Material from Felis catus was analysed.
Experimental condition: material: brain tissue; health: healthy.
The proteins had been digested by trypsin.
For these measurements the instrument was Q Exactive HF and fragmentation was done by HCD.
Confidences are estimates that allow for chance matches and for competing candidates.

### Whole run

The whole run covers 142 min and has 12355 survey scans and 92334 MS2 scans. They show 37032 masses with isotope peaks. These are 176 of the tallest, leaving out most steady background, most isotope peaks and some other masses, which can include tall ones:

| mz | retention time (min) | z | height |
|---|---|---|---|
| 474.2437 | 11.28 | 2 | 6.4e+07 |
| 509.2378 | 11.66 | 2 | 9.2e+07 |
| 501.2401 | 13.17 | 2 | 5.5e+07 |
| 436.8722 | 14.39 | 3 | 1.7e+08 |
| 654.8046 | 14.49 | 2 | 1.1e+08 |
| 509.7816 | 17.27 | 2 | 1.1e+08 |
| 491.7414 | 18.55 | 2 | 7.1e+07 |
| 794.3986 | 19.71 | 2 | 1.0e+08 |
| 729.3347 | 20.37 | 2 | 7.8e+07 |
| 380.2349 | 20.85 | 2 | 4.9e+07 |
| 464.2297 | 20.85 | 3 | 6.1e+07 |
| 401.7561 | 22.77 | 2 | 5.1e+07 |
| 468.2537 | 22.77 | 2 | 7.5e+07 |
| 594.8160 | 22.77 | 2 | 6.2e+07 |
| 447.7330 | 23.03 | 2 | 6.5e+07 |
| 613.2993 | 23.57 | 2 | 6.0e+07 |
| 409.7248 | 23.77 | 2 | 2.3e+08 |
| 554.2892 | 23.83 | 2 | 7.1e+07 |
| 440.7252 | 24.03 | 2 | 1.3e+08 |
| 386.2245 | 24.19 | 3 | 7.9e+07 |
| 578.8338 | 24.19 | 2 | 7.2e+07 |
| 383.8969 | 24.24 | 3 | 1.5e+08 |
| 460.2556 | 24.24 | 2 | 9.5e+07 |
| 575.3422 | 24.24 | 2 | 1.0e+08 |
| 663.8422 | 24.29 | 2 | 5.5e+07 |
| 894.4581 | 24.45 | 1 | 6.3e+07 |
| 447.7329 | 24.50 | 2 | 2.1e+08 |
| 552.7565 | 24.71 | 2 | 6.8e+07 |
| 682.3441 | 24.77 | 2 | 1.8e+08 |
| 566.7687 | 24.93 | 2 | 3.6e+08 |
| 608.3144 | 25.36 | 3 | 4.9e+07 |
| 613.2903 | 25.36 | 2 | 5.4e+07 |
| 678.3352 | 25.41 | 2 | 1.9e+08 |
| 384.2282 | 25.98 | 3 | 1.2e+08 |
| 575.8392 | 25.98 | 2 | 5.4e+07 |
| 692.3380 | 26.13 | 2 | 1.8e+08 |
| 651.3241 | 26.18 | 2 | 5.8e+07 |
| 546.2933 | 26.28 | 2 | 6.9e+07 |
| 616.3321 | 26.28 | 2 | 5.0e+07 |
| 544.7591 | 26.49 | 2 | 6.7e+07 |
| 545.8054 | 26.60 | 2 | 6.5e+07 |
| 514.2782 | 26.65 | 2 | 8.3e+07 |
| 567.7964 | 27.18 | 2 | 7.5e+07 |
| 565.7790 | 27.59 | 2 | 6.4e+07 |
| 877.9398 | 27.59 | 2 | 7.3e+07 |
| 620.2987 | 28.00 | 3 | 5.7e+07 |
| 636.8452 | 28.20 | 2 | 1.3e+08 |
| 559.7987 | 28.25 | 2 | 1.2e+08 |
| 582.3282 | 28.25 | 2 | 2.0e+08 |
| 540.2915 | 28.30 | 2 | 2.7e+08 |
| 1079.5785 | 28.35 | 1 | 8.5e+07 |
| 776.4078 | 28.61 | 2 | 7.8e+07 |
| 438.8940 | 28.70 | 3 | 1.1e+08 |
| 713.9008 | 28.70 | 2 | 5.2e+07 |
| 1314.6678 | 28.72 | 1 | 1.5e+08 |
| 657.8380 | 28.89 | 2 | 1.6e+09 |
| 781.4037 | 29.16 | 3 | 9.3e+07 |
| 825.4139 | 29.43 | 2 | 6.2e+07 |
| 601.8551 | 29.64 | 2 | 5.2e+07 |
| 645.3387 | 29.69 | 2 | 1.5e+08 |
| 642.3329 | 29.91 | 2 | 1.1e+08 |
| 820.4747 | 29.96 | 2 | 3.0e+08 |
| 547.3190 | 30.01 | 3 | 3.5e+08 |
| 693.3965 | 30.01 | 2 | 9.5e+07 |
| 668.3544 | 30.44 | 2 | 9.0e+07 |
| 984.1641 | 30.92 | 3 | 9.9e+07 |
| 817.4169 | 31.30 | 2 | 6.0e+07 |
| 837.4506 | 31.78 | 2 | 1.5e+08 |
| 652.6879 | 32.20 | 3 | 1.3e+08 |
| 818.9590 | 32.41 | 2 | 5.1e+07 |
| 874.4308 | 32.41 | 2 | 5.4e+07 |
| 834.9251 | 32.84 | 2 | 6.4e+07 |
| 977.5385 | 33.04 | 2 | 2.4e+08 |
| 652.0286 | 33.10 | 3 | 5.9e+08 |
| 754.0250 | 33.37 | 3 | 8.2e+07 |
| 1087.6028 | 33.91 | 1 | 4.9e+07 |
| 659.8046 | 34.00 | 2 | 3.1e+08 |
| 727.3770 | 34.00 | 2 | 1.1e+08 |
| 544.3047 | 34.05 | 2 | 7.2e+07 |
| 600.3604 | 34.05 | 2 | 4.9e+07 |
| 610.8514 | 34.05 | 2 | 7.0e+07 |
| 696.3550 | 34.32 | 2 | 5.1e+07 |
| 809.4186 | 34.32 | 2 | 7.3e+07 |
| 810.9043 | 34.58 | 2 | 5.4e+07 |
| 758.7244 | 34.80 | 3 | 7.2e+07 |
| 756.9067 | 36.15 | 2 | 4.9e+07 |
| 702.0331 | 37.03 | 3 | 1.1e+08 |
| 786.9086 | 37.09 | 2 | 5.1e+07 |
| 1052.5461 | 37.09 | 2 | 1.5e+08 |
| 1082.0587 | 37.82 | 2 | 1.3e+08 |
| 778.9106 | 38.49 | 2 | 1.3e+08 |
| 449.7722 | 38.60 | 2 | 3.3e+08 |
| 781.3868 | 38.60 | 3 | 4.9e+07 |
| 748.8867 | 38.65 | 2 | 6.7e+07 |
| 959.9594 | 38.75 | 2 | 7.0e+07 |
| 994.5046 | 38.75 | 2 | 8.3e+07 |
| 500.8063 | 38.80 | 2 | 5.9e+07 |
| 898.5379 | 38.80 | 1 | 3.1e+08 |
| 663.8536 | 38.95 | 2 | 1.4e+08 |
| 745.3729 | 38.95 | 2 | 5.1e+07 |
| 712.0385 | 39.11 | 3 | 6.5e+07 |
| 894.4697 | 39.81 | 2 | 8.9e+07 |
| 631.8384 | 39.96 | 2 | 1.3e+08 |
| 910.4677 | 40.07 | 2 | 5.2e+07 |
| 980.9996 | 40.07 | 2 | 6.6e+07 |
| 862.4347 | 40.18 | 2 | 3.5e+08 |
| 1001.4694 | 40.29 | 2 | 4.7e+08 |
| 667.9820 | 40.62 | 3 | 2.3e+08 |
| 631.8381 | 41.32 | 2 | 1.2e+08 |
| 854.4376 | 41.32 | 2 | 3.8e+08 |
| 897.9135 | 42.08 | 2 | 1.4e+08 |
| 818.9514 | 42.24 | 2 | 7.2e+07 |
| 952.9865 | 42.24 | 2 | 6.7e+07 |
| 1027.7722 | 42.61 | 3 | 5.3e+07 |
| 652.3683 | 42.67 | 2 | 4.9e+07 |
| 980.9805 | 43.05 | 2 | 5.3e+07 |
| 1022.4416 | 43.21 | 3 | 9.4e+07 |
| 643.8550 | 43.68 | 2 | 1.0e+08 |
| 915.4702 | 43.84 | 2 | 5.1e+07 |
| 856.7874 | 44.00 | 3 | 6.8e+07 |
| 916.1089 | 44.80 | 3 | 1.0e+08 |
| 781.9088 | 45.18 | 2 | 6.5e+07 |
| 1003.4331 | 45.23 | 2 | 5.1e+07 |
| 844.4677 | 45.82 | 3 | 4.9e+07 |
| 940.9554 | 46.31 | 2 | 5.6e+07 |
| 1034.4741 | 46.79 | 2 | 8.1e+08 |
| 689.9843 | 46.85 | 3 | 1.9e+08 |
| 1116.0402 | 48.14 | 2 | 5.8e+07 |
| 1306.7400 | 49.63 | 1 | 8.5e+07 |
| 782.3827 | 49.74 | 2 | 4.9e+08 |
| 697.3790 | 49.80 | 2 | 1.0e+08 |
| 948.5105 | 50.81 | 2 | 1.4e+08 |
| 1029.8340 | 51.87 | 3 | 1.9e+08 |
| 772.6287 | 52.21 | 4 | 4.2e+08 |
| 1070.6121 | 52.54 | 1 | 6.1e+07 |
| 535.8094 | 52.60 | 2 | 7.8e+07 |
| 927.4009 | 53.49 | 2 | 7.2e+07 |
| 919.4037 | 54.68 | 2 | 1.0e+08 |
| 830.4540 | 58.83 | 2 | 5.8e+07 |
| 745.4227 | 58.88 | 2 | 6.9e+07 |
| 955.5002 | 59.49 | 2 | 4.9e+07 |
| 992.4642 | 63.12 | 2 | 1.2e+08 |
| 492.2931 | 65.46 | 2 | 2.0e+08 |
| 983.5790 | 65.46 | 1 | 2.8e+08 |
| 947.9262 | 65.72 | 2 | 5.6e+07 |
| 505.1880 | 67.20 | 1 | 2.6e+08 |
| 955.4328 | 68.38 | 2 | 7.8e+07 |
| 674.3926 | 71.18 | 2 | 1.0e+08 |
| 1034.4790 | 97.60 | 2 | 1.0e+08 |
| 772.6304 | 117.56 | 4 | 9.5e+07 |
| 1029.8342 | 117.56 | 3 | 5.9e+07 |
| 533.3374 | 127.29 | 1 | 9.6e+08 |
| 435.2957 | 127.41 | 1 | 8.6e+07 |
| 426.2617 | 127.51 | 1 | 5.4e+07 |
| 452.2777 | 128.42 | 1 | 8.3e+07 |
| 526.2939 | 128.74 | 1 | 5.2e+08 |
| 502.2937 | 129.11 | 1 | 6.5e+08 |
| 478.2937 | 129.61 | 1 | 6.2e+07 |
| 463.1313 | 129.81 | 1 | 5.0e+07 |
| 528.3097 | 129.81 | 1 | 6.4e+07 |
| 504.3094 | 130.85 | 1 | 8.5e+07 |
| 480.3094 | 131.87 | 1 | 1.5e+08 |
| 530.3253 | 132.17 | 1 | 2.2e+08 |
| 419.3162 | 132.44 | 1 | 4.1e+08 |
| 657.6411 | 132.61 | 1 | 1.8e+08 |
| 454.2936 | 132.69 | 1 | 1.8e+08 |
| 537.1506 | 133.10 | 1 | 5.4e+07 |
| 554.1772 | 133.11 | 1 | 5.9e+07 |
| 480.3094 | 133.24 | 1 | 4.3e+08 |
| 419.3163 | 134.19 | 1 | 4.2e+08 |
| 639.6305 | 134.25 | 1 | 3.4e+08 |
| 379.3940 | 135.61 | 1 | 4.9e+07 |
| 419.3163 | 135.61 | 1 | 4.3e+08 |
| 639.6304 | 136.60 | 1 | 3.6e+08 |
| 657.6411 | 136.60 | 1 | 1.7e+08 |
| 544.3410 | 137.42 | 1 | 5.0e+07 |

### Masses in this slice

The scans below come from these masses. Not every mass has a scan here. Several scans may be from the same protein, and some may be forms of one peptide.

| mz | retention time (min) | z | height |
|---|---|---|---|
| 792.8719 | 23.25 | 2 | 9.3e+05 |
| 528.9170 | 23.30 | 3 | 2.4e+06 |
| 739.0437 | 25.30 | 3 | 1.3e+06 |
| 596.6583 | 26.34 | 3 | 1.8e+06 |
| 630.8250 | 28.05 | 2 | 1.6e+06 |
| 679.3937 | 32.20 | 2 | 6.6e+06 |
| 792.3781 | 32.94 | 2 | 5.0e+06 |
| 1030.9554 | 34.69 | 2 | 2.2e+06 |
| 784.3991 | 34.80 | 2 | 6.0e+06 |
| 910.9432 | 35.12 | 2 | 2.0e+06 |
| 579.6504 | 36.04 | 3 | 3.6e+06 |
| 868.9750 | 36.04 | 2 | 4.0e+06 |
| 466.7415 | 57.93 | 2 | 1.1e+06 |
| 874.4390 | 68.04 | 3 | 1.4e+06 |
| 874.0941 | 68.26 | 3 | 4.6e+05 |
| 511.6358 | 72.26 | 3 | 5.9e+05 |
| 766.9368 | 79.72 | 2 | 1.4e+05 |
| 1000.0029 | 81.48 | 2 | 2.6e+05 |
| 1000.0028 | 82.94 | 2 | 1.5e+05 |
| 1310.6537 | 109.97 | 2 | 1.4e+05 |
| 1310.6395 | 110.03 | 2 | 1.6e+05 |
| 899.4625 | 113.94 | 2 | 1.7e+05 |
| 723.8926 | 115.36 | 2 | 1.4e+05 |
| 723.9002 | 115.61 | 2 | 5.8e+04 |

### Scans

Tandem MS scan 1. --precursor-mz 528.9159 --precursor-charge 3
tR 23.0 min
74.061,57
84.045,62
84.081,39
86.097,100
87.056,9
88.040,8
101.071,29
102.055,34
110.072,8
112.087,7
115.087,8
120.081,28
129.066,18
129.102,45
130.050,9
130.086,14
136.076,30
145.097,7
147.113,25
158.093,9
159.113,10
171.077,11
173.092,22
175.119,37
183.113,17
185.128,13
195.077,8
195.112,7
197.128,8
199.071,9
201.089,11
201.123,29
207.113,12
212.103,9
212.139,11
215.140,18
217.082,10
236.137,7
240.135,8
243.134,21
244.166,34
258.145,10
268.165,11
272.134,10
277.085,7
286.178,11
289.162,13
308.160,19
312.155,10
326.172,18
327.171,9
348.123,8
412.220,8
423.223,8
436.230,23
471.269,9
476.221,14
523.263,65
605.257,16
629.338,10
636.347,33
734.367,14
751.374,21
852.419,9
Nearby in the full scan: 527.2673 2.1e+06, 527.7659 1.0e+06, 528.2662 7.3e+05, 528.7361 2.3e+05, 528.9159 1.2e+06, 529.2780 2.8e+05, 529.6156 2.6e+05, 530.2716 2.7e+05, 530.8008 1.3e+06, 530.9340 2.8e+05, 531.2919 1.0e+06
Ion assignments: y(1) +R (175.119), y(2) +N (289.162), y(3) +F (436.230), y(4) +S (523.263), y(5) +L (636.347), y(6) +D (751.374), y(7) +T (852.419), b(4) (476.221), b(5) +E (605.257), y(1)-NH3 (158.093), y(2)-NH3 (272.134), b(2)-CH4SO (212.139), b(4)-CH4SO (412.220), int(M[Oxidation]EA) (348.123), immonium T (74.061), immonium E-H2O (84.045), immonium K-NH3 (84.081), immonium L/I (86.097), immonium N (87.056), immonium D (88.040), immonium Q (101.071), immonium E (102.055), immonium R-NH3 (112.087), immonium F (120.081)
Candidates, best first: {"KM[Oxidation]EAEQTDLSFNR": "98%"}

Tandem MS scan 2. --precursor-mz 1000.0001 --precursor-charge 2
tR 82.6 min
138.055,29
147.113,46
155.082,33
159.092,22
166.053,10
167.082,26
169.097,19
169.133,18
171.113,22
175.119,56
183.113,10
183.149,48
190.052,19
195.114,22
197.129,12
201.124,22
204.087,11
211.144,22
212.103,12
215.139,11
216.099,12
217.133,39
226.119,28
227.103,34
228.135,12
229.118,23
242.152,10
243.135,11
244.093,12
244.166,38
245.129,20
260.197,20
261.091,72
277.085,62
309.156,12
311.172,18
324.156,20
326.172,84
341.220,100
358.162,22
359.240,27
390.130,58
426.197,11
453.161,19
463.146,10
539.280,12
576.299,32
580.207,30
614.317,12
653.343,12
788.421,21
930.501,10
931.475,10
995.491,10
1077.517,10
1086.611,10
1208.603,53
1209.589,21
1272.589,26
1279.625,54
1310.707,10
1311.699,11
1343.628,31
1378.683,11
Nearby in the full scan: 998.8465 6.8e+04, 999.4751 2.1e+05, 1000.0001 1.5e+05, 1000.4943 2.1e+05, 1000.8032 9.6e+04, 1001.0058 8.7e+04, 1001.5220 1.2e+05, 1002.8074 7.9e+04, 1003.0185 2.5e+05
Ion assignments: y(1) +R (175.119), y(3) +AI (359.240), y(9) (995.491), y(12) +GGY (1272.589), y(13) +A (1343.628), b(2) +IG (171.113), b(4) +LG (341.220), y(13)-CH4SO (1279.625), b(6)-H2O (539.280)
Candidates, best first: {"IGLGTDVAGGYSSSM[Oxidation]LDAIR": "90%"}

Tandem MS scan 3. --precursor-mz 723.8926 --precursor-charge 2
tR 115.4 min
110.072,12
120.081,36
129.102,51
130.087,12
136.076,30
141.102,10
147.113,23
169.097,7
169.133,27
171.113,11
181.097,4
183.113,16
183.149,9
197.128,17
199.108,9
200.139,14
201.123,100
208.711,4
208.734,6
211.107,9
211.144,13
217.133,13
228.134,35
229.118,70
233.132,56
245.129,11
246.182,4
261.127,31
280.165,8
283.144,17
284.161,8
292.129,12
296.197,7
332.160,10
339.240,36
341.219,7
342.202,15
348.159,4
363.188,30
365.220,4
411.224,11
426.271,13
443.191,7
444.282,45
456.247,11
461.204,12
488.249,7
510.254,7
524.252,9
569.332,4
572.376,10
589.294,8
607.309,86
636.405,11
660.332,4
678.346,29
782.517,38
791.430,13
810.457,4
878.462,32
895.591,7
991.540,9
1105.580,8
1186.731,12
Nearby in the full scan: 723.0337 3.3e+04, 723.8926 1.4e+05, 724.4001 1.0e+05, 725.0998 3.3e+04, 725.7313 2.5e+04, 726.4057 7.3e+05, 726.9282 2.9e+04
Ion assignments: y(1) +K (147.113), y(3) +SE (363.188), y(4) +F (510.254), y(5) +P (607.309), y(6) +A (678.346), y(7) +L (791.430), y(8) +S (878.462), y(9) +L (991.540), y(10) +N (1105.580), b(2) +DL (229.118), b(3) +L (342.202), b(4) +N (456.247), b(5) +L (569.332), y(1)-H2O (129.102), y(1)-NH3 (130.087), y(5)-H2O (589.294), y(6)-H2O (660.332), b(2)-H2O (211.107), a(2) (201.123), int(AP-CO) (141.102), int(AP) (169.097), int(LN-CO) (200.139), int(PF-CO) (217.133), int(LN) (228.134), int(PF) (245.129), int(PFS) (332.160), int(LLN) (341.219), int(PFSE) (461.204), immonium F (120.081)
Candidates, best first: {"DLLNLSLAPFSEK": "99%"}

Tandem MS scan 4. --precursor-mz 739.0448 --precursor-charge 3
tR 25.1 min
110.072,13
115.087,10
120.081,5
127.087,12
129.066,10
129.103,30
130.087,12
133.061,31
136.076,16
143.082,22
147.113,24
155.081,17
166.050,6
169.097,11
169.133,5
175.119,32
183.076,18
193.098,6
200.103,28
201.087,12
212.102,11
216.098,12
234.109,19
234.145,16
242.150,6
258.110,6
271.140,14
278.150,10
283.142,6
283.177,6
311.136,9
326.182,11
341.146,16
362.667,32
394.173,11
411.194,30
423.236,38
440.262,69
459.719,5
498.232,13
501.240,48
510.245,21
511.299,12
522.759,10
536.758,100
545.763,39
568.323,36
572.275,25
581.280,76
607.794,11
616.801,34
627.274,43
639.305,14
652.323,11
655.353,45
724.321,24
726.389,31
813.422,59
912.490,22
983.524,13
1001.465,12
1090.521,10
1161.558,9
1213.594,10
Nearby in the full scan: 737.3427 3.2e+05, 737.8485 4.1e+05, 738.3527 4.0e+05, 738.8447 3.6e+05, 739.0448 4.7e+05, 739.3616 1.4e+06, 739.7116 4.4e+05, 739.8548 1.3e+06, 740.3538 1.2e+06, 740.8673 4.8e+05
Ion assignments: y(1) +R (175.119), y(4) +PPA (440.262), y(5) +A (511.299), y(6) +G (568.323), y(7) +S (655.353), y(8) +A (726.389), y(9) +S (813.422), y(10) +V (912.490), y(11) +A (983.524), b(4) (498.232), b(5) +E (627.274), b(6) +P (724.321), b(6)^2 (362.667), b(7)^2 +P (411.194), b(8)^2 +P (459.719), b(9)^2 +T (510.245), b(10) +A (1090.521), b(10)^2 (545.763), b(11) +A (1161.558), b(11)^2 (581.280), b(12)^2 +A (616.801), b(13)^2 +A (652.323), y(3)-NH3 (326.182), y(4)-NH3 (423.236), b(9)-H2O (1001.465), b(9)-H2O^2 (501.240), b(10)-H2O^2 (536.758), b(11)-H2O^2 (572.275), b(12)-H2O^2 (607.794), int(AA-CO) (115.087), int(GA) (129.066), int(AA) (143.082), int(AP) (169.097), int(ASG) (216.098), int(AAV) (242.150)
Candidates, best first: {"RPEDEPPPTAAAAVSASGAPPAR": "99%"}

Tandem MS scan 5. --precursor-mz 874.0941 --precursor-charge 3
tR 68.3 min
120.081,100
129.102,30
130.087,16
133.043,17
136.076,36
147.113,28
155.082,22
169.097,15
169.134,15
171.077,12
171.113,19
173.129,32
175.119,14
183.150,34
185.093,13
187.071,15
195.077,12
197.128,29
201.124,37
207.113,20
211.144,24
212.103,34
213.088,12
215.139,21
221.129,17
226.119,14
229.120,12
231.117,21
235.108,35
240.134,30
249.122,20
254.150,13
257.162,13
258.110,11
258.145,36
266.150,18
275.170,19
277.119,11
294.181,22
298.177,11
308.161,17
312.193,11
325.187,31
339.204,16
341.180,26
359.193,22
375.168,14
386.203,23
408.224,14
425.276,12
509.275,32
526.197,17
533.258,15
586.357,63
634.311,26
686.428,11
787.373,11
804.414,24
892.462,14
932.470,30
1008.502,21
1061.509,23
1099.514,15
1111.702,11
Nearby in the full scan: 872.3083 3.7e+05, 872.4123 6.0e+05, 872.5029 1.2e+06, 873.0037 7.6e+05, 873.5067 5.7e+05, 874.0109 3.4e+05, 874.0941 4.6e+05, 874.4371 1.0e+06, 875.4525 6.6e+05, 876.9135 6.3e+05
Ion assignments: y(1) +K (147.113), y(2) +Q (275.170), y(4) +EE (533.258), y(5) +T (634.311), y(7) +GL (804.414), y(9) +GA (932.470), y(10) +E (1061.509), b(2) +NP (212.103), b(3) +L (325.187), b(10) (1099.514), y(1)-H2O (129.102), y(1)-NH3 (130.087), y(2)-H2O (257.162), y(2)-NH3 (258.145), y(3)-H2O (386.203), y(7)-NH3 (787.373), b(2)-NH3 (195.077), b(3)-NH3 (308.161), b(4)-H2O (408.224), b(5)-H2O (509.275), int(EGA) (258.110), int(PLT-H2O) (294.181), int(PLS) (298.177), int(PLT) (312.193), immonium F (120.081), immonium C(cam) (133.043)
Candidates, best first: {"NPLTTPLSDC[Carbamidomethyl]IFTVEGAGLTEEQK": "90%"}

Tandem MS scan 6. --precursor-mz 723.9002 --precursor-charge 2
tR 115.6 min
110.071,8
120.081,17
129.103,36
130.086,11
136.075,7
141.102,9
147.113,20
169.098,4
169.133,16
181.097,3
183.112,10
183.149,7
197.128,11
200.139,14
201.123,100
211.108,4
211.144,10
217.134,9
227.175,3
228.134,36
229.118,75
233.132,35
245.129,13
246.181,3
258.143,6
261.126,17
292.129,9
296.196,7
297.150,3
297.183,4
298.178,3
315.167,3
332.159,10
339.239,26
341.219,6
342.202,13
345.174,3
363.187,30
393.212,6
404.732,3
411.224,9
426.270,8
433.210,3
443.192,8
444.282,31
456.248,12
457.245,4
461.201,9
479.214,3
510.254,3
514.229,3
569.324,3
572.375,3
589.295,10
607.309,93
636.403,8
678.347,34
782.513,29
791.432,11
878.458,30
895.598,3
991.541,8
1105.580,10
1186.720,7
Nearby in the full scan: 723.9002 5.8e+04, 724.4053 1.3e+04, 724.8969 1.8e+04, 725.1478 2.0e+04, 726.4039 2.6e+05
The same precursor as scan 3 and at about the same time. Recurring here: that scan's y(3), y(4), y(5), y(6), y(7), y(8), y(9) and y(10).
Ion assignments: y(1) +K (147.113), y(3) +SE (363.187), y(4) +F (510.254), y(5) +P (607.309), y(6) +A (678.347), y(7) +L (791.432), y(8) +S (878.458), y(9) +L (991.541), y(10) +N (1105.580), b(2) +DL (229.118), b(3) +L (342.202), b(4) +N (456.248), b(5) +L (569.324), y(1)-H2O (129.103), y(1)-NH3 (130.086), y(2)-H2O (258.143), y(3)-H2O (345.174), y(5)-H2O (589.295), b(2)-H2O (211.108), a(2) (201.123), int(AP-CO) (141.102), int(AP) (169.098), int(LN-CO) (200.139), int(PF-CO) (217.134), int(LL) (227.175), int(LN) (228.134), int(PF) (245.129), int(NLS) (315.167), int(PFS) (332.159), int(LLN) (341.219), int(PFSE) (461.201), immonium F (120.081)
Candidates, best first: {"DLLNLSLAPFSEK": "99%"}

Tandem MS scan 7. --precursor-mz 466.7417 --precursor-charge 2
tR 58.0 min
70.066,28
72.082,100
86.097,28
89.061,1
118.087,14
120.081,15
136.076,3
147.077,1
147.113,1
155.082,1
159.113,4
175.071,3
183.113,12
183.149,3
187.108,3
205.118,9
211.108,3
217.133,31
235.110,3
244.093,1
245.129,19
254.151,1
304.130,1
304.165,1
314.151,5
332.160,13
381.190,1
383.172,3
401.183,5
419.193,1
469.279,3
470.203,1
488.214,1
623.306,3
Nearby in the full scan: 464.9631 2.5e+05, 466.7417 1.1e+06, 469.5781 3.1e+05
Ion assignments: y(1) +V (118.087), y(2) +S (205.118), y(6) (623.306), b(2) +[Gln->pyro-Glu]-QV (211.108), y(2)-H2O (187.108), a(2) (183.113), int(SS-CO) (147.077), int(SS) (175.071), int(PF-CO) (217.133), int(FS) (235.110), int(PF) (245.129), int(PFS-H2O) (314.151), int(PFS) (332.160), int(PFSS) (419.193), immonium P (70.066), immonium V (72.082), immonium F (120.081)
Candidates, best first: {"[Gln->pyro-Glu]-QVVPFSSSV": "98%"}

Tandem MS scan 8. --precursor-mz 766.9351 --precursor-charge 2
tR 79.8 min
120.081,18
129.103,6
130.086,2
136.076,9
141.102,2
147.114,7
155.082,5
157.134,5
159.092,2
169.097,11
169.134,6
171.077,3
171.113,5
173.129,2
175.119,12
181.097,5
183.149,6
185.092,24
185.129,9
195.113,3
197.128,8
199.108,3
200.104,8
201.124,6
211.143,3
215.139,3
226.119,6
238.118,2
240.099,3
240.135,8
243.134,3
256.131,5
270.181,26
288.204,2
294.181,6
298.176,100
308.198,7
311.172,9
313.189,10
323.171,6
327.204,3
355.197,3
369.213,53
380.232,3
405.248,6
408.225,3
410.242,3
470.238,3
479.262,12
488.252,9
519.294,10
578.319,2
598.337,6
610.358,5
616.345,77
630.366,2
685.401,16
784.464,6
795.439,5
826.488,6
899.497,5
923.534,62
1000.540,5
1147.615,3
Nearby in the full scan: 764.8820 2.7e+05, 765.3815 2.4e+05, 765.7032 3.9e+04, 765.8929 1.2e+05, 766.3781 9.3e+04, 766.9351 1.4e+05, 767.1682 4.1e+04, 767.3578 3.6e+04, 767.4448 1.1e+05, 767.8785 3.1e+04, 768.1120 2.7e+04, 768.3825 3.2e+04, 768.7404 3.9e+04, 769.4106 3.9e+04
Ion assignments: y(1) +K (147.114), y(2) +F (294.181), y(4) +PQ (519.294), y(5) +P (616.345), y(7) +PL (826.488), y(8) +P (923.534), b(2) +[Acetyl]-AA (185.092), b(3) +L (298.176), b(4) +A (369.213), b(6) +QL (610.358), y(1)-H2O (129.103), y(1)-NH3 (130.086), b(5)-H2O (479.262), a(3) (270.181), int(AL-CO) (157.134), int(LP-CO) (183.149), int(AL) (185.129), int(PP) (195.113), int(AQ) (200.104), int(LP) (211.143), int(PQ) (226.119), int(LPP) (308.198), int(LAQ) (313.189), int(PPQ) (323.171), int(PPLP) (405.248), int(AQLP) (410.242), int(PPQF) (470.238), immonium F (120.081)
Candidates, best first: {"[Acetyl]-AALAQLPPLPPQFK": "99%"}

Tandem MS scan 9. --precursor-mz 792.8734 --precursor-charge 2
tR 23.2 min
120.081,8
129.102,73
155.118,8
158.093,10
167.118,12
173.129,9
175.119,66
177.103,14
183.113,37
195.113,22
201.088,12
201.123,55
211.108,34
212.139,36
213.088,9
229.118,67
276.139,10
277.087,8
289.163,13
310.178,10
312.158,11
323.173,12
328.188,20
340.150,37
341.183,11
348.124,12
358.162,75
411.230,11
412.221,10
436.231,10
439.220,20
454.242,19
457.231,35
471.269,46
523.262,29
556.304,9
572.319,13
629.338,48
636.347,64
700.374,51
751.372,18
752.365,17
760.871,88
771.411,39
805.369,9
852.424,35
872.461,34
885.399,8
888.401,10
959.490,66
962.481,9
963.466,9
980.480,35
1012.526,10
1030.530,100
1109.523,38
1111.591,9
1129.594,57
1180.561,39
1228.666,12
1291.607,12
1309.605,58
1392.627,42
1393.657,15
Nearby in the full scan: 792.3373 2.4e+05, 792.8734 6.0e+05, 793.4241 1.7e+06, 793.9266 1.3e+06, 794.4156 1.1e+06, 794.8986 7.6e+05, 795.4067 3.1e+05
Same neutral mass as scan 1, at another charge and at about the same time. The peaks in common include scan 1's y(1), y(2), y(3), y(4), y(5), y(6) and y(7).
Ion assignments: y(1) +R (175.119), y(2) +N (289.163), y(3) +F (436.231), y(4) +S (523.262), y(5) +L (636.347), y(6) +D (751.372), y(7) +T (852.424), y(8) +Q (980.480), y(9) +E (1109.523), y(10) +A (1180.561), y(11) +E (1309.605), b(2) +KM[Oxidation] (276.139), y(1)-NH3 (158.093), b(2)-CH4SO (212.139), b(3)-CH4SO (341.183), b(4)-CH4SO (412.221), b(6)-H2O^2 (358.162), b(8)-CH4SO (885.399), prec-CH4SO^2 (760.871), int(M[Oxidation]EA) (348.124), immonium F (120.081)
Candidates, best first: {"KM[Oxidation]EAEQTDLSFNR": "99%"}
Probable co-eluting peptide: EVEVVASTAAGTPAQR (2+, m/z 793.40): b(2) (229.118), b(4) (457.231), y(4) (471.269), y(5) (572.319), y(6) (629.338), y(7) (700.374), y(8) (771.411), y(9) (872.461), y(10) (959.490), y(11) (1030.530), y(12) (1129.594), y(13) (1228.666)

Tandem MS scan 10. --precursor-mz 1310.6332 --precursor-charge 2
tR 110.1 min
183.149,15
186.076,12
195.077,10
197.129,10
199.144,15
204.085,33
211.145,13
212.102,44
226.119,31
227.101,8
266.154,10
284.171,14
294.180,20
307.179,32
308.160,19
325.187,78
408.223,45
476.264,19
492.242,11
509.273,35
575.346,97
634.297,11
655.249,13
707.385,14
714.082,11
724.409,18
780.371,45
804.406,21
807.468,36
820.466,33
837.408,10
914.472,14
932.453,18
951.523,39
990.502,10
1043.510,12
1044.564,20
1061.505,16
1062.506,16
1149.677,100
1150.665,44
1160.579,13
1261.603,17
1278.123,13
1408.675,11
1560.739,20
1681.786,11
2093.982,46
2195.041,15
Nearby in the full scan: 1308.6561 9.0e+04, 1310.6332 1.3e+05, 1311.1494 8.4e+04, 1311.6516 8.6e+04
Same neutral mass as scan 5, in a different charge state, but 42 min later. Shared peaks include that scan's b(2), b(3), y(5), y(7), y(9) and y(10).
Ion assignments: y(5) (634.297), y(7) +GL (804.406), y(9) +GA (932.453), y(10) +E (1061.505), y(11) +V (1160.579), y(12) +T (1261.603), y(13) +F (1408.675), y(15) +C[Carbamidomethyl]I (1681.786), y(19) (2093.982), y(20) +T (2195.041), b(2) +NP (212.102), b(3) +L (325.187), y(9)-H2O (914.472), y(10)-H2O (1043.510), b(2)-NH3 (195.077), b(3)-H2O (307.179), b(3)-NH3 (308.160), b(4)-H2O (408.223), b(5)-H2O (509.273), y(10) isotope (1062.506)
Candidates, best first: {"NPLTTPLSDC[Carbamidomethyl]IFTVEGAGLTEEQK": "99%"}

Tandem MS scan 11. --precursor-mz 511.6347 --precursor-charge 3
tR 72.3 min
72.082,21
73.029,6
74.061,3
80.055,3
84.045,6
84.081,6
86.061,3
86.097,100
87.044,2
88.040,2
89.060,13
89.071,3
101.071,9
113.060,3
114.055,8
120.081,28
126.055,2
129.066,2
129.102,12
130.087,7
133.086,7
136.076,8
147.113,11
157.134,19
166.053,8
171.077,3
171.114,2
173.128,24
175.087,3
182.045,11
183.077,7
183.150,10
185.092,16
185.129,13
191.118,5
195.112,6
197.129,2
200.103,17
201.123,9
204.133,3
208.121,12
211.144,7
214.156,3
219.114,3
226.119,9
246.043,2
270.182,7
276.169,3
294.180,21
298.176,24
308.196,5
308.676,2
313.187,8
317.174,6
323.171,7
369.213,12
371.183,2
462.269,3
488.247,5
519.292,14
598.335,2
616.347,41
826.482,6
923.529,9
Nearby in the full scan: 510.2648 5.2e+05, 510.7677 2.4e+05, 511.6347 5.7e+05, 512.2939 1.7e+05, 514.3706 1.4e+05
The same neutral mass as scan 8, in a different charge state, but 7 min earlier. Shared peaks include that scan's b(3), b(4), y(1), y(2), y(4), y(5), y(7) and y(8).
Ion assignments: y(1) +K (147.113), y(1)^2 (74.061), y(2) +F (294.180), y(4) +PQ (519.292), y(5) +P (616.347), y(5)^2 (308.676), y(7) +PL (826.482), y(8) +P (923.529), y(8)^2 (462.269), b(1) +[Acetyl]-A (114.055), b(2) +A (185.092), b(3) +L (298.176), b(4) +A (369.213), y(1)-H2O (129.102), y(1)-NH3 (130.087), y(2)-H2O (276.169), a(1) (86.061), a(3) (270.182), int(AL-CO) (157.134), int(LP-CO) (183.150), int(AL) (185.129), int(PP) (195.112), int(AQ) (200.103), int(LP) (211.144), int(PQ) (226.119), int(LPP) (308.196), int(LAQ) (313.187), int(PPQ) (323.171), immonium Q-NH3 (84.045), immonium K-NH3 (84.081), immonium L/I (86.097), immonium Q (101.071), immonium F (120.081)
Candidates, best first: {"[Acetyl]-AALAQLPPLPPQFK": "99%"}

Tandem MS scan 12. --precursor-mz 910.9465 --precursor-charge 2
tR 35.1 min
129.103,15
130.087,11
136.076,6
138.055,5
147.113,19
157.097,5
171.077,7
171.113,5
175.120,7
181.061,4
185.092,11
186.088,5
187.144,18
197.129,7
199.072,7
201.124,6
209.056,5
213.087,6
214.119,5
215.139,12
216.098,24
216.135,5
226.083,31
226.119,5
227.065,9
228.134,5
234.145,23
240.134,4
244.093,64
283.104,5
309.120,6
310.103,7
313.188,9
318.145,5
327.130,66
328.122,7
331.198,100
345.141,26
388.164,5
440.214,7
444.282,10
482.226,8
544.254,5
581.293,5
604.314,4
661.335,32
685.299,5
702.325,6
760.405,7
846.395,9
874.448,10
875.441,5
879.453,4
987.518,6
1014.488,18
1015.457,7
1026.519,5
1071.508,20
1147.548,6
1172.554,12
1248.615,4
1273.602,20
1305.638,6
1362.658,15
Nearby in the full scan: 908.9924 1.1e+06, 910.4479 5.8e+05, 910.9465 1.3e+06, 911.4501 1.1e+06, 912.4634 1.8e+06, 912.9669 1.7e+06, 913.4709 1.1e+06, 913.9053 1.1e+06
Ion assignments: y(1) +R (175.120), y(8) (846.395), y(10) +PA (1014.488), y(11) +G (1071.508), y(12) +T (1172.554), y(13) +T (1273.602), b(2) +LT (215.139), b(2)-H2O (197.129), a(2) (187.144)
Candidates, best first: {"LTFSVTTGPAPSEEAGTR": "90%"}
Probable co-eluting peptide: NETLGGTC[Carbamidomethyl]LNVGC[Carbamidomethyl]IPSK (2+, m/z 910.45): y(1) (147.113), y(2) (234.145), b(2) (244.093), y(3) (331.198), b(3) (345.141), y(4) (444.282), y(5) (604.314), y(6) (661.335), y(7) (760.405), y(8) (874.448), y(11) (1248.615), y(12) (1305.638), y(13) (1362.658)

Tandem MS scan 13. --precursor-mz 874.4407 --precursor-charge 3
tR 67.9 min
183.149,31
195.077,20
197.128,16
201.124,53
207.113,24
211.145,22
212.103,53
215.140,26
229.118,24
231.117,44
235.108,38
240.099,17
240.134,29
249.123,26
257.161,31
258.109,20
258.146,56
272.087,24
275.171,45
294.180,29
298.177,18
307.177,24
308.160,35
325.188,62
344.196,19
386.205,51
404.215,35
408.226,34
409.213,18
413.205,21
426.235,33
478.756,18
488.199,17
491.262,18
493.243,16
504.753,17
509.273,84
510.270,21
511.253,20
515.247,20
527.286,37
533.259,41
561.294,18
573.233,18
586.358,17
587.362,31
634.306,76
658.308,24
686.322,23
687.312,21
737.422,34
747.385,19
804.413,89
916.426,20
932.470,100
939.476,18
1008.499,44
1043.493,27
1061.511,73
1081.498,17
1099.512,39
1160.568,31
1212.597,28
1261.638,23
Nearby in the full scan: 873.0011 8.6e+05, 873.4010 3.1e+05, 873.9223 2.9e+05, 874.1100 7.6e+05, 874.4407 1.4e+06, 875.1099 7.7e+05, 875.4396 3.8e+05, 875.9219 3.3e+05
Ion assignments: y(2) +QK (275.171), y(3) +E (404.215), y(4) +E (533.259), y(5) +T (634.306), y(6) +L (747.385), y(7) +G (804.413), y(9) +GA (932.470), y(10) +E (1061.511), y(12) +TV (1261.638), b(2) +NP (212.103), b(3) +L (325.188), b(4) +T (426.235), b(5) +T (527.286), b(7) +PL (737.422), b(9) +SD (939.476), b(10) +C[Carbamidomethyl] (1099.512), b(11) +I (1212.597), y(2)-H2O (257.161), y(2)-NH3 (258.146), y(3)-H2O (386.205), y(4)-H2O (515.247), y(10)-H2O (1043.493), b(2)-NH3 (195.077), b(3)-H2O (307.177), b(3)-NH3 (308.160), b(4)-H2O (408.226), b(4)-NH3 (409.213), b(5)-H2O (509.273), b(10)-H2O (1081.498), int(PL-CO) (183.149), int(LT-H2O) (197.128), int(LS) (201.124), int(PL) (211.145), int(LT) (215.140), int(VE) (229.118), int(EQ-H2O) (240.099), int(FT) (249.123), int(EQ) (258.109), int(PLS) (298.177), int(PLSD) (413.205), int(TEEQ) (488.199), int(PLSDC[Carbamidomethyl]) (573.233), int(PLSDC[Carbamidomethyl]I) (686.322)
Candidates, best first: {"NPLTTPLSDC[Carbamidomethyl]IFTVEGAGLTEEQK at M+1": "99%"}

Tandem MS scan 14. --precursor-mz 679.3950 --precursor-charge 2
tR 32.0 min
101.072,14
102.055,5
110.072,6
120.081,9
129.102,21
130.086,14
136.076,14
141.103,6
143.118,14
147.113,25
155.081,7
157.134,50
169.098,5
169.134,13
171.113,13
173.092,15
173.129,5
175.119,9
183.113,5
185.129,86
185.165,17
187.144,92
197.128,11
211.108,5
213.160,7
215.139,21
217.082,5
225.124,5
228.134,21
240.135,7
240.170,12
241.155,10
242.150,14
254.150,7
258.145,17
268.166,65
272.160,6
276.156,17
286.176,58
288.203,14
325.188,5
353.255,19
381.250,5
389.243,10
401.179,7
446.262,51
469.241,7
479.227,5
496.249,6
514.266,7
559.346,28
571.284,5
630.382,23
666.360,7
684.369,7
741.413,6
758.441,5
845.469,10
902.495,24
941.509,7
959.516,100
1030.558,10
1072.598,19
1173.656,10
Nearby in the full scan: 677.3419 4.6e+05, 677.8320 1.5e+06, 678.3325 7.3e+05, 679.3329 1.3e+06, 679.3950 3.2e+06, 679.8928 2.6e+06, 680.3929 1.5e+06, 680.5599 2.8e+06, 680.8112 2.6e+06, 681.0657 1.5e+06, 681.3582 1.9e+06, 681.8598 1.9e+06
Ion assignments: y(1) +K (147.113), y(2) +E (276.156), y(3) +L (389.243), y(4) +G (446.262), y(5) +L (559.346), y(6) +A (630.382), y(7) +Q (758.441), y(8) +S (845.469), y(9) +G (902.495), y(10) +G (959.516), y(11) +L (1072.598), y(12) +T (1173.656), b(2) +LA (185.129), b(3) +T (286.176), y(1)-H2O (129.102), y(1)-NH3 (130.086), y(2)-H2O (258.145), y(7)-NH3 (741.413), y(10)-H2O (941.509), b(3)-H2O (268.166), b(4)-H2O (381.250), a(2) (157.134), int(LG-CO) (143.118), int(AT-H2O) (155.081), int(LG) (171.113), int(AT) (173.092), int(TL-CO) (187.144), int(TL-H2O) (197.128), int(TL) (215.139), int(LGG) (228.134), int(ALG) (242.150), int(TLG-H2O) (254.150), int(TLG) (272.160), immonium Q (101.072), immonium E (102.055)
Candidates, best first: {"LATLGGSQALGLEK": "99%"}

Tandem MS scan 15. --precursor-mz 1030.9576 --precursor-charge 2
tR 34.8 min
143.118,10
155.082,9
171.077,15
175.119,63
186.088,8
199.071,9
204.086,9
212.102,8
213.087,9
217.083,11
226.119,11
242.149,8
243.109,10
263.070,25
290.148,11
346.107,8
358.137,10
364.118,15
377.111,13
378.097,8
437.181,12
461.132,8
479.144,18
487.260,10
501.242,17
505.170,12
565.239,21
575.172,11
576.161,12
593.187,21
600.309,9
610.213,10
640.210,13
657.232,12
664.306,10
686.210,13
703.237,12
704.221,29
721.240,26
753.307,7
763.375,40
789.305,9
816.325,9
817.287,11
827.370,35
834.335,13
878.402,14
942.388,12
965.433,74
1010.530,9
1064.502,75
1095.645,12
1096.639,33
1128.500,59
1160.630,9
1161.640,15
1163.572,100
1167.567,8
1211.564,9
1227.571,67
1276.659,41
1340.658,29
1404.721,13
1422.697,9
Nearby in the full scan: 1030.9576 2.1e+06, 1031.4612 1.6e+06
Ion assignments: y(1) +R (175.119), y(2) +D (290.148), y(3) +M[Oxidation] (437.181), y(4) +Q (565.239), y(5) +V (664.306), y(6) +Y (827.370), y(7) +D (942.388), y(9) +VS (1128.500), y(10) +V (1227.571), y(11) +I (1340.658), b(2) +TD (217.083), b(3) +M[Oxidation] (364.118), b(4) +D (479.144), b(5) +N (593.187), b(6) +Q (721.240), b(7) +I (834.335), y(4)-CH4SO (501.242), y(5)-CH4SO (600.309), y(6)-CH4SO (763.375), y(7)-CH4SO (878.402), y(8)-CH4SO (965.433), y(9)-CH4SO (1064.502), y(10)-CH4SO (1163.572), y(11)-CH4SO (1276.659), y(12)-CH4SO (1404.721), b(2)-H2O (199.071), b(3)-H2O (346.107), b(4)-H2O (461.132), b(5)-H2O (575.172), b(5)-NH3 (576.161), b(6)-H2O (703.237), b(6)-NH3 (704.221), b(7)-H2O (816.325), int(QI) (242.149), int(NQ) (243.109), int(DM[Oxidation]) (263.070), int(DNQ) (358.137), int(M[Oxidation]DN) (377.111), int(DM[Oxidation]D) (378.097), int(M[Oxidation]DNQ) (505.170)
Candidates, best first: {"TDM[Oxidation]DNQIVVSDYVQM[Oxidation]DR": "99%"}

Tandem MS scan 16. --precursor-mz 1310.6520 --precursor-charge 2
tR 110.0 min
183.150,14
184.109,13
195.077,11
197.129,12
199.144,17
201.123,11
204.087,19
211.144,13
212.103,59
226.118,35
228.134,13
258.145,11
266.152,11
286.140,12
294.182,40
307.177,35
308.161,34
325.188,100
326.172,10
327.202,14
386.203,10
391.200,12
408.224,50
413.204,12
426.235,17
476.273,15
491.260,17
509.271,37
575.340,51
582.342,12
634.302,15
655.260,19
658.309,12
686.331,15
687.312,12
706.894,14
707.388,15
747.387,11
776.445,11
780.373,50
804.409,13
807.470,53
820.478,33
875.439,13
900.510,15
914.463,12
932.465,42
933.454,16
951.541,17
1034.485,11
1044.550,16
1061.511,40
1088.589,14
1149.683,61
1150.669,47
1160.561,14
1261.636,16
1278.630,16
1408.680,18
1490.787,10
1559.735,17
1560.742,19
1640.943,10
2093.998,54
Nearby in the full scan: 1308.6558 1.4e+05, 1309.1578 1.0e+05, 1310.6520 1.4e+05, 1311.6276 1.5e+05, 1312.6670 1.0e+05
Same neutral mass as scan 5, in a different charge state, but 42 min later. Shared peaks include scan 5's b(2), b(3), y(5), y(7), y(9) and y(10).
Ion assignments: y(5) (634.302), y(6) +L (747.387), y(7) +G (804.409), y(8) +A (875.439), y(9) +G (932.465), y(10) +E (1061.511), y(12) +TV (1261.636), y(13) +F (1408.680), y(19) (2093.998), b(2) +NP (212.103), b(3) +L (325.188), b(4) +T (426.235), y(2)-NH3 (258.145), y(3)-H2O (386.203), y(9)-H2O (914.463), b(2)-NH3 (195.077), b(3)-H2O (307.177), b(3)-NH3 (308.161), b(4)-H2O (408.224), b(5)-H2O (509.271), a(2) (184.109), int(PL-CO) (183.150), int(LS) (201.123), int(PL) (211.144), int(VEG) (286.140), int(PLSD) (413.204)
Candidates, best first: {"NPLTTPLSDC[Carbamidomethyl]IFTVEGAGLTEEQK": "99%"}

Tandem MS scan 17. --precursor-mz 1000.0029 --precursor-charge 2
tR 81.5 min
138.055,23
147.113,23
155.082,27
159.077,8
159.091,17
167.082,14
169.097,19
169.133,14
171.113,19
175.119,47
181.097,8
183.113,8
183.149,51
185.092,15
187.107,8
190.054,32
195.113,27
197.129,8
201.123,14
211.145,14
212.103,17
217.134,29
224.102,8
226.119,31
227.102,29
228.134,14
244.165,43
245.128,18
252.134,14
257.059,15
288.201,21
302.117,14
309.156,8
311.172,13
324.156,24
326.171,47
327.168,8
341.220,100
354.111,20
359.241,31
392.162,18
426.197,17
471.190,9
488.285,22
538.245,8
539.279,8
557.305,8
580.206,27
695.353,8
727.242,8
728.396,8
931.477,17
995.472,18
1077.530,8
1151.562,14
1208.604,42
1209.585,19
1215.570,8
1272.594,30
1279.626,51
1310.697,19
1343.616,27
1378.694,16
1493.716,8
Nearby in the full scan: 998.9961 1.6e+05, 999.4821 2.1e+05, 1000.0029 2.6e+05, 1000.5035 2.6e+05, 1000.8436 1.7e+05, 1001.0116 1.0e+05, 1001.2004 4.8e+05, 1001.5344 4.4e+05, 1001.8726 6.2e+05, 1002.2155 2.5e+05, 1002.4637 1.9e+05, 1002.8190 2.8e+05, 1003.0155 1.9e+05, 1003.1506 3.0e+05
Same precursor as scan 2. The peaks in common include scan 2's b(2), b(4), y(1), y(3), y(9), y(12) and y(13).
Ion assignments: y(1) +R (175.119), y(2) +I (288.201), y(3) +A (359.241), y(9) (995.472), y(11) +GY (1215.570), y(12) +G (1272.594), y(13) +A (1343.616), b(2) +IG (171.113), b(4) +LG (341.220), y(13)-CH4SO (1279.626), y(14)-CH4SO (1378.694), y(15)-CH4SO (1493.716), b(6)-H2O (539.279), int(GLG) (228.134)
Candidates, best first: {"IGLGTDVAGGYSSSM[Oxidation]LDAIR": "90%"}

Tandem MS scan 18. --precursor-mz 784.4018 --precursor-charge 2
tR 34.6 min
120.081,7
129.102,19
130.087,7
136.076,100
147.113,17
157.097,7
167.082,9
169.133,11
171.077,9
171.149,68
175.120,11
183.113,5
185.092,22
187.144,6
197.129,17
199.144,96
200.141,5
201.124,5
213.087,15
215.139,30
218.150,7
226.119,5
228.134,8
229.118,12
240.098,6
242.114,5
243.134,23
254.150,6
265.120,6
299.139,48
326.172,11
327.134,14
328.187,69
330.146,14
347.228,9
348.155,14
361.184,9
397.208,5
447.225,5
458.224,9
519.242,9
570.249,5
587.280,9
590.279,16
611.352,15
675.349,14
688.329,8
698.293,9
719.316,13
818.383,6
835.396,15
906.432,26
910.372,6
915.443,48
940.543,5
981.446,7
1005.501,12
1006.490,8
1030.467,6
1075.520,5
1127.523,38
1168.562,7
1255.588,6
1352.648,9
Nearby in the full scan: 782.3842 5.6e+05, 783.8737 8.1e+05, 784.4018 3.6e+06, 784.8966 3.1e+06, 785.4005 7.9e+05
Ion assignments: y(1) +K (147.113), y(2) +A (218.150), y(5) +GED (519.242), y(6) +A (590.279), y(7) +E (719.316), y(8) +V (818.383), y(9) +P (915.443), y(9)^2 (458.224), y(10) +D (1030.467), y(11) +P (1127.523), b(2) +VV (199.144), b(3) +E (328.187), y(1)-H2O (129.102), y(1)-NH3 (130.087), y(2)-H2O (200.141), y(2)-NH3 (201.124), a(2) (171.149), int(PV-CO) (169.133), int(PD-CO) (185.092), int(PV) (197.129), int(PD) (213.087), int(VE) (229.118), int(EI) (243.134), int(IPD) (326.172), int(PVEA) (397.208)
Candidates, best first: {"VVEIPDPVEAGEDAK": "99%"}
Probable co-eluting peptide: ITPSYVAFTPEGER (2+, m/z 783.90): y(1) (175.120), b(2) (215.139), y(3) (361.184), y(5) (587.280), y(6) (688.329), y(7) (835.396), y(8) (906.432), y(9) (1005.501), y(10) (1168.562), y(11) (1255.588), y(12) (1352.648)

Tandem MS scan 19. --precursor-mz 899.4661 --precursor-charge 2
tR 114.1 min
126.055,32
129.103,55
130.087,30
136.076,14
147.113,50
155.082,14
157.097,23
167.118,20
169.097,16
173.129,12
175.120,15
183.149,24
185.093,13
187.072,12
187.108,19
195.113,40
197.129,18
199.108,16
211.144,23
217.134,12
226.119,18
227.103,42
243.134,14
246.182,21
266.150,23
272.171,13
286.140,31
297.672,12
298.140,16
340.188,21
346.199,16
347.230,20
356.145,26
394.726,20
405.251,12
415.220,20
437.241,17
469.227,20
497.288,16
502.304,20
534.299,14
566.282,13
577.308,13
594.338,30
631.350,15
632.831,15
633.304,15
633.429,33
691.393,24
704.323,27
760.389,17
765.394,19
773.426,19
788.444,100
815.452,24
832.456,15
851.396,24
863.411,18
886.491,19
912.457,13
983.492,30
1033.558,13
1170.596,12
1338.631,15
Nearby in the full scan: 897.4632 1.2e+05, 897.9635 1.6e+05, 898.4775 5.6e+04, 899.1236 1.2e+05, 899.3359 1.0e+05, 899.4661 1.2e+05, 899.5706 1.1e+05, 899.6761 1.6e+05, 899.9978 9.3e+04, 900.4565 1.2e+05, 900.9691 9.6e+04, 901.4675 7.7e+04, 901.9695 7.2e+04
Ion assignments: y(1) +K (147.113), y(2) +V (246.182), y(3) +T (347.230), y(7) (815.452), y(8) +A (886.491), y(9) +F (1033.558), b(2) +VS (187.108), b(4) +LD (415.220), b(7) +VNH (765.394), b(8) +F (912.457), b(9) +A (983.492), b(12) +PEE (1338.631), y(1)-H2O (129.103), y(1)-NH3 (130.087), b(2)-H2O (169.097), int(APE) (298.140), int(PEE) (356.145), int(PEEL) (469.227)
Candidates, best first: {"VSLDVNHFAPEELTVK": "99%"}

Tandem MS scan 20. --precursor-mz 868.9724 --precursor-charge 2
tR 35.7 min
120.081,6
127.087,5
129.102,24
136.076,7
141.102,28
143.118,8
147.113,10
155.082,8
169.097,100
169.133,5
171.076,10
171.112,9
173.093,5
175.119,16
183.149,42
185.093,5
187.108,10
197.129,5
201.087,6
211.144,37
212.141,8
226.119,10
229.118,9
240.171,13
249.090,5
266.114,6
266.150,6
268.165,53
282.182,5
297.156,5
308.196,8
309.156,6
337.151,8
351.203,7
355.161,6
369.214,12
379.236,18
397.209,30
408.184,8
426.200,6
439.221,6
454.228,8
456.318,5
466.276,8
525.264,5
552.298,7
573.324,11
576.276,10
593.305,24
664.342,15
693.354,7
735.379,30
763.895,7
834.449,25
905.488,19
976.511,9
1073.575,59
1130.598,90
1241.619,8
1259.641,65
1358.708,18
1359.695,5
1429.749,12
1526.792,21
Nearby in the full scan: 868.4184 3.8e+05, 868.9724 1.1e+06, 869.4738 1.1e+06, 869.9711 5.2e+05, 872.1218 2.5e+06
Ion assignments: y(1) +R (175.119), y(5) (593.305), y(6) +A (664.342), y(7) +A (735.379), y(8) +V (834.449), y(9) +A (905.488), y(11) +PA (1073.575), y(12) +G (1130.598), y(13) +E (1259.641), y(14) +V (1358.708), y(15) +A (1429.749), y(16) +P (1526.792), y(16)^2 (763.895), b(2) +PL (211.144), b(3) +P (308.196), b(4) +A (379.236), y(3)-NH3 (408.184), y(5)-NH3 (576.276), y(13)-H2O (1241.619), a(2) (183.149), int(GP-CO) (127.087), int(PA-CO) (141.102), int(AV-CO) (143.118), int(GP) (155.082), int(PA) (169.097), int(AV) (171.112), int(GPA) (226.119), int(VE) (229.118), int(PAV) (268.165), int(LPA) (282.182), int(GPAA) (297.156), int(EGPA) (355.161), int(PAVE) (397.209), int(PAVEG) (454.228), immonium Y (136.076)
Candidates, best first: {"PLPAVEGPAAVAAPAYSR": "99%"}

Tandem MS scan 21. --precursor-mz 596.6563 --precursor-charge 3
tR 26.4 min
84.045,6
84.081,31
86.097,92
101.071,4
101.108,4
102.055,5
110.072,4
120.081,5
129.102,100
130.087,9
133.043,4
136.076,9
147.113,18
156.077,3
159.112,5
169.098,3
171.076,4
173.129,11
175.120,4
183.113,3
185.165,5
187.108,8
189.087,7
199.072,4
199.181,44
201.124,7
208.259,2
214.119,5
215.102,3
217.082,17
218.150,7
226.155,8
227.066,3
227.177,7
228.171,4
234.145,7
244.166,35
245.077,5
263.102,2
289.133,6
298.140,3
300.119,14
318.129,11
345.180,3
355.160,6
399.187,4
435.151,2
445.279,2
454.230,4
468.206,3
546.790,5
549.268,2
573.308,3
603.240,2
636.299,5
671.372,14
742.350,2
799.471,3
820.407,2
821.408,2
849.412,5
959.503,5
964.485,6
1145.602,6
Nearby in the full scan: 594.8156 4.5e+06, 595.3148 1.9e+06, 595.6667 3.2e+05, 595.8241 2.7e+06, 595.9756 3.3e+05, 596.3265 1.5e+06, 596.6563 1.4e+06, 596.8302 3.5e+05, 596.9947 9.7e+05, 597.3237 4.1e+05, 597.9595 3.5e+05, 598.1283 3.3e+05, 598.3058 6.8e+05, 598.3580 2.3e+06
Ion assignments: y(1) +K (147.113), y(2) +A (218.150), y(3)^2 +V (159.112), y(4) +Q (445.279), y(6) +PE (671.372), y(7) +K (799.471), y(8) +C[Carbamidomethyl] (959.503), y(10) +SV (1145.602), y(10)^2 (573.308), b(2) +LI (227.177), y(1)-H2O (129.102), y(1)-NH3 (130.087), y(2)-NH3 (201.124), a(2) (199.181), int(SET-H2O) (300.119), int(SET) (318.129), int(PEQ) (355.160), int(PEQV) (454.230), immonium E-H2O (84.045), immonium K-NH3 (84.081), immonium L/I (86.097), immonium Q (101.071), immonium K (101.108), immonium E (102.055), immonium C(cam) (133.043)
Candidates, best first: {"LISETVSVC[Carbamidomethyl]KPEQVAK": "99%"}

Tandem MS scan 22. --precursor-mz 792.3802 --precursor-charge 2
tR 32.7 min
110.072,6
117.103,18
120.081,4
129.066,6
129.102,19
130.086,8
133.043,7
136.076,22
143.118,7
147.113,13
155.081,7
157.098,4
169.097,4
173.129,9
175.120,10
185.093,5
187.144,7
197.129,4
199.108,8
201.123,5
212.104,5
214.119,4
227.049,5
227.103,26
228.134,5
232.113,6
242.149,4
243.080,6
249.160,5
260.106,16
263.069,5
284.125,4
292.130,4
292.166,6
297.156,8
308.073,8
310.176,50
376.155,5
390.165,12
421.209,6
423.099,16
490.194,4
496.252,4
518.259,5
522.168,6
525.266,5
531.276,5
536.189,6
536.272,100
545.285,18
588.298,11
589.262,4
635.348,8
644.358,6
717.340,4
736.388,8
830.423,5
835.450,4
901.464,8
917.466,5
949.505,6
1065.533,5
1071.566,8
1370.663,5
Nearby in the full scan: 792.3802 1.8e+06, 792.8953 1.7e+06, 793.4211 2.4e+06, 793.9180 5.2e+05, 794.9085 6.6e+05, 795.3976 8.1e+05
Ion assignments: y(1) +K (147.113), y(2) +Y (310.176), y(4) +PE (536.272), y(6) +TV (736.388), y(7) +V (835.450), y(8) +N (949.505), b(2) +VC[Carbamidomethyl] (260.106), b(4) +M[Oxidation]D (522.168), y(1)-H2O (129.102), y(1)-NH3 (130.086), y(2)-H2O (292.166), y(3)-H2O (421.209), y(4)-H2O (518.259), a(2) (232.113), int(VT-CO) (173.129), int(VP) (197.129), int(PE-CO) (199.108), int(VT) (201.123), int(NV) (214.119), int(PE) (227.103), int(LN) (228.134), int(M[Oxidation]D) (263.069), int(C[Carbamidomethyl]M[Oxidation]) (308.073), int(M[Oxidation]DL) (376.155), int(PEY) (390.165), int(C[Carbamidomethyl]M[Oxidation]D) (423.099), int(M[Oxidation]DLN) (490.194), immonium C(cam) (133.043), immonium Y (136.076)
Candidates, best first: {"VC[Carbamidomethyl]M[Oxidation]DLNVTVPEYK": "99%"}

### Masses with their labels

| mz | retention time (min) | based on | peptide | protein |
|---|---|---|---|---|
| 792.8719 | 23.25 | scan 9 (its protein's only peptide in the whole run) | KM[Oxidation]EAEQTDLSFNR | B2M (rests on one peptide) |
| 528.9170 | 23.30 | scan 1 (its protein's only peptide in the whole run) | KM[Oxidation]EAEQTDLSFNR | B2M (rests on one peptide) |
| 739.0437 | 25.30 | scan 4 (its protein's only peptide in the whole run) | RPEDEPPPTAAAAVSASGAPPAR | PAWR (rests on one peptide) |
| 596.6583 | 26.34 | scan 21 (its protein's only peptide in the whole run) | LISETVSVC[Carbamidomethyl]KPEQVAK | 3-dehydrosphinganine reductase (A0ABI7X8I9) (rests on one peptide) |
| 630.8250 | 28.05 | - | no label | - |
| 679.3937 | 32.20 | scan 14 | LATLGGSQALGLEK | GDA |
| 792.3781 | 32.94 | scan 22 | VC[Carbamidomethyl]M[Oxidation]DLNVTVPEYK | GDA |
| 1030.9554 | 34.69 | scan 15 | TDM[Oxidation]DNQIVVSDYVQM[Oxidation]DR | CCT4 |
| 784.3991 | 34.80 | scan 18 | VVEIPDPVEAGEDAK | TGM2 |
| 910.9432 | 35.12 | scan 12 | LTFSVTTGPAPSEEAGTR | TGM2 |
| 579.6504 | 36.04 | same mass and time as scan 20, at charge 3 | PLPAVEGPAAVAAPAYSR | HSPB1 |
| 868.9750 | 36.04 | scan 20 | PLPAVEGPAAVAAPAYSR | HSPB1 |
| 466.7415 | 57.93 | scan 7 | [Gln->pyro-Glu]-QVVPFSSSV | GDA |
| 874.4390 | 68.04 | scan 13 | NPLTTPLSDC[Carbamidomethyl]IFTVEGAGLTEEQK at M+1 | TGM2 |
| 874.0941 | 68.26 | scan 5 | NPLTTPLSDC[Carbamidomethyl]IFTVEGAGLTEEQK | TGM2 |
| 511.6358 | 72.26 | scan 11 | [Acetyl]-AALAQLPPLPPQFK | VTA1 |
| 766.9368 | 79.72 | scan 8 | [Acetyl]-AALAQLPPLPPQFK | VTA1 |
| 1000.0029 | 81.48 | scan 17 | IGLGTDVAGGYSSSM[Oxidation]LDAIR | GDA |
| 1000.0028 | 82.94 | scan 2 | IGLGTDVAGGYSSSM[Oxidation]LDAIR | GDA |
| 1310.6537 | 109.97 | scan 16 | NPLTTPLSDC[Carbamidomethyl]IFTVEGAGLTEEQK | TGM2 |
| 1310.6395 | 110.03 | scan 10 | NPLTTPLSDC[Carbamidomethyl]IFTVEGAGLTEEQK | TGM2 |
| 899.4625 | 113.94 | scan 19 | VSLDVNHFAPEELTVK | HSPB1 |
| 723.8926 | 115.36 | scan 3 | DLLNLSLAPFSEK | TGM2 |
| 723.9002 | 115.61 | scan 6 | DLLNLSLAPFSEK | TGM2 |

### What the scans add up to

- Scans 2, 7, 14, 17 and 22: 4 peptides of Guanine deaminase (GDA, A0ABI7ZYE6). These scans cover residues 169-181, 325-344, 371-384 and 446-454 of its 454 residues.
- Scans 3, 5, 6, 10, 12, 13, 16 and 18: 4 peptides of Protein-glutamine gamma-glutamyltransferase 2 (TGM2, A0ABI7XZM1). These scans cover residues 160-177, 631-643 and 714-752 of its 790 residues.
- Scans 19 and 20: 2 peptides of Heat shock protein beta-1 (HSPB1, M3WWP2). These scans cover residues 58-75 and 97-112 of its 205 residues.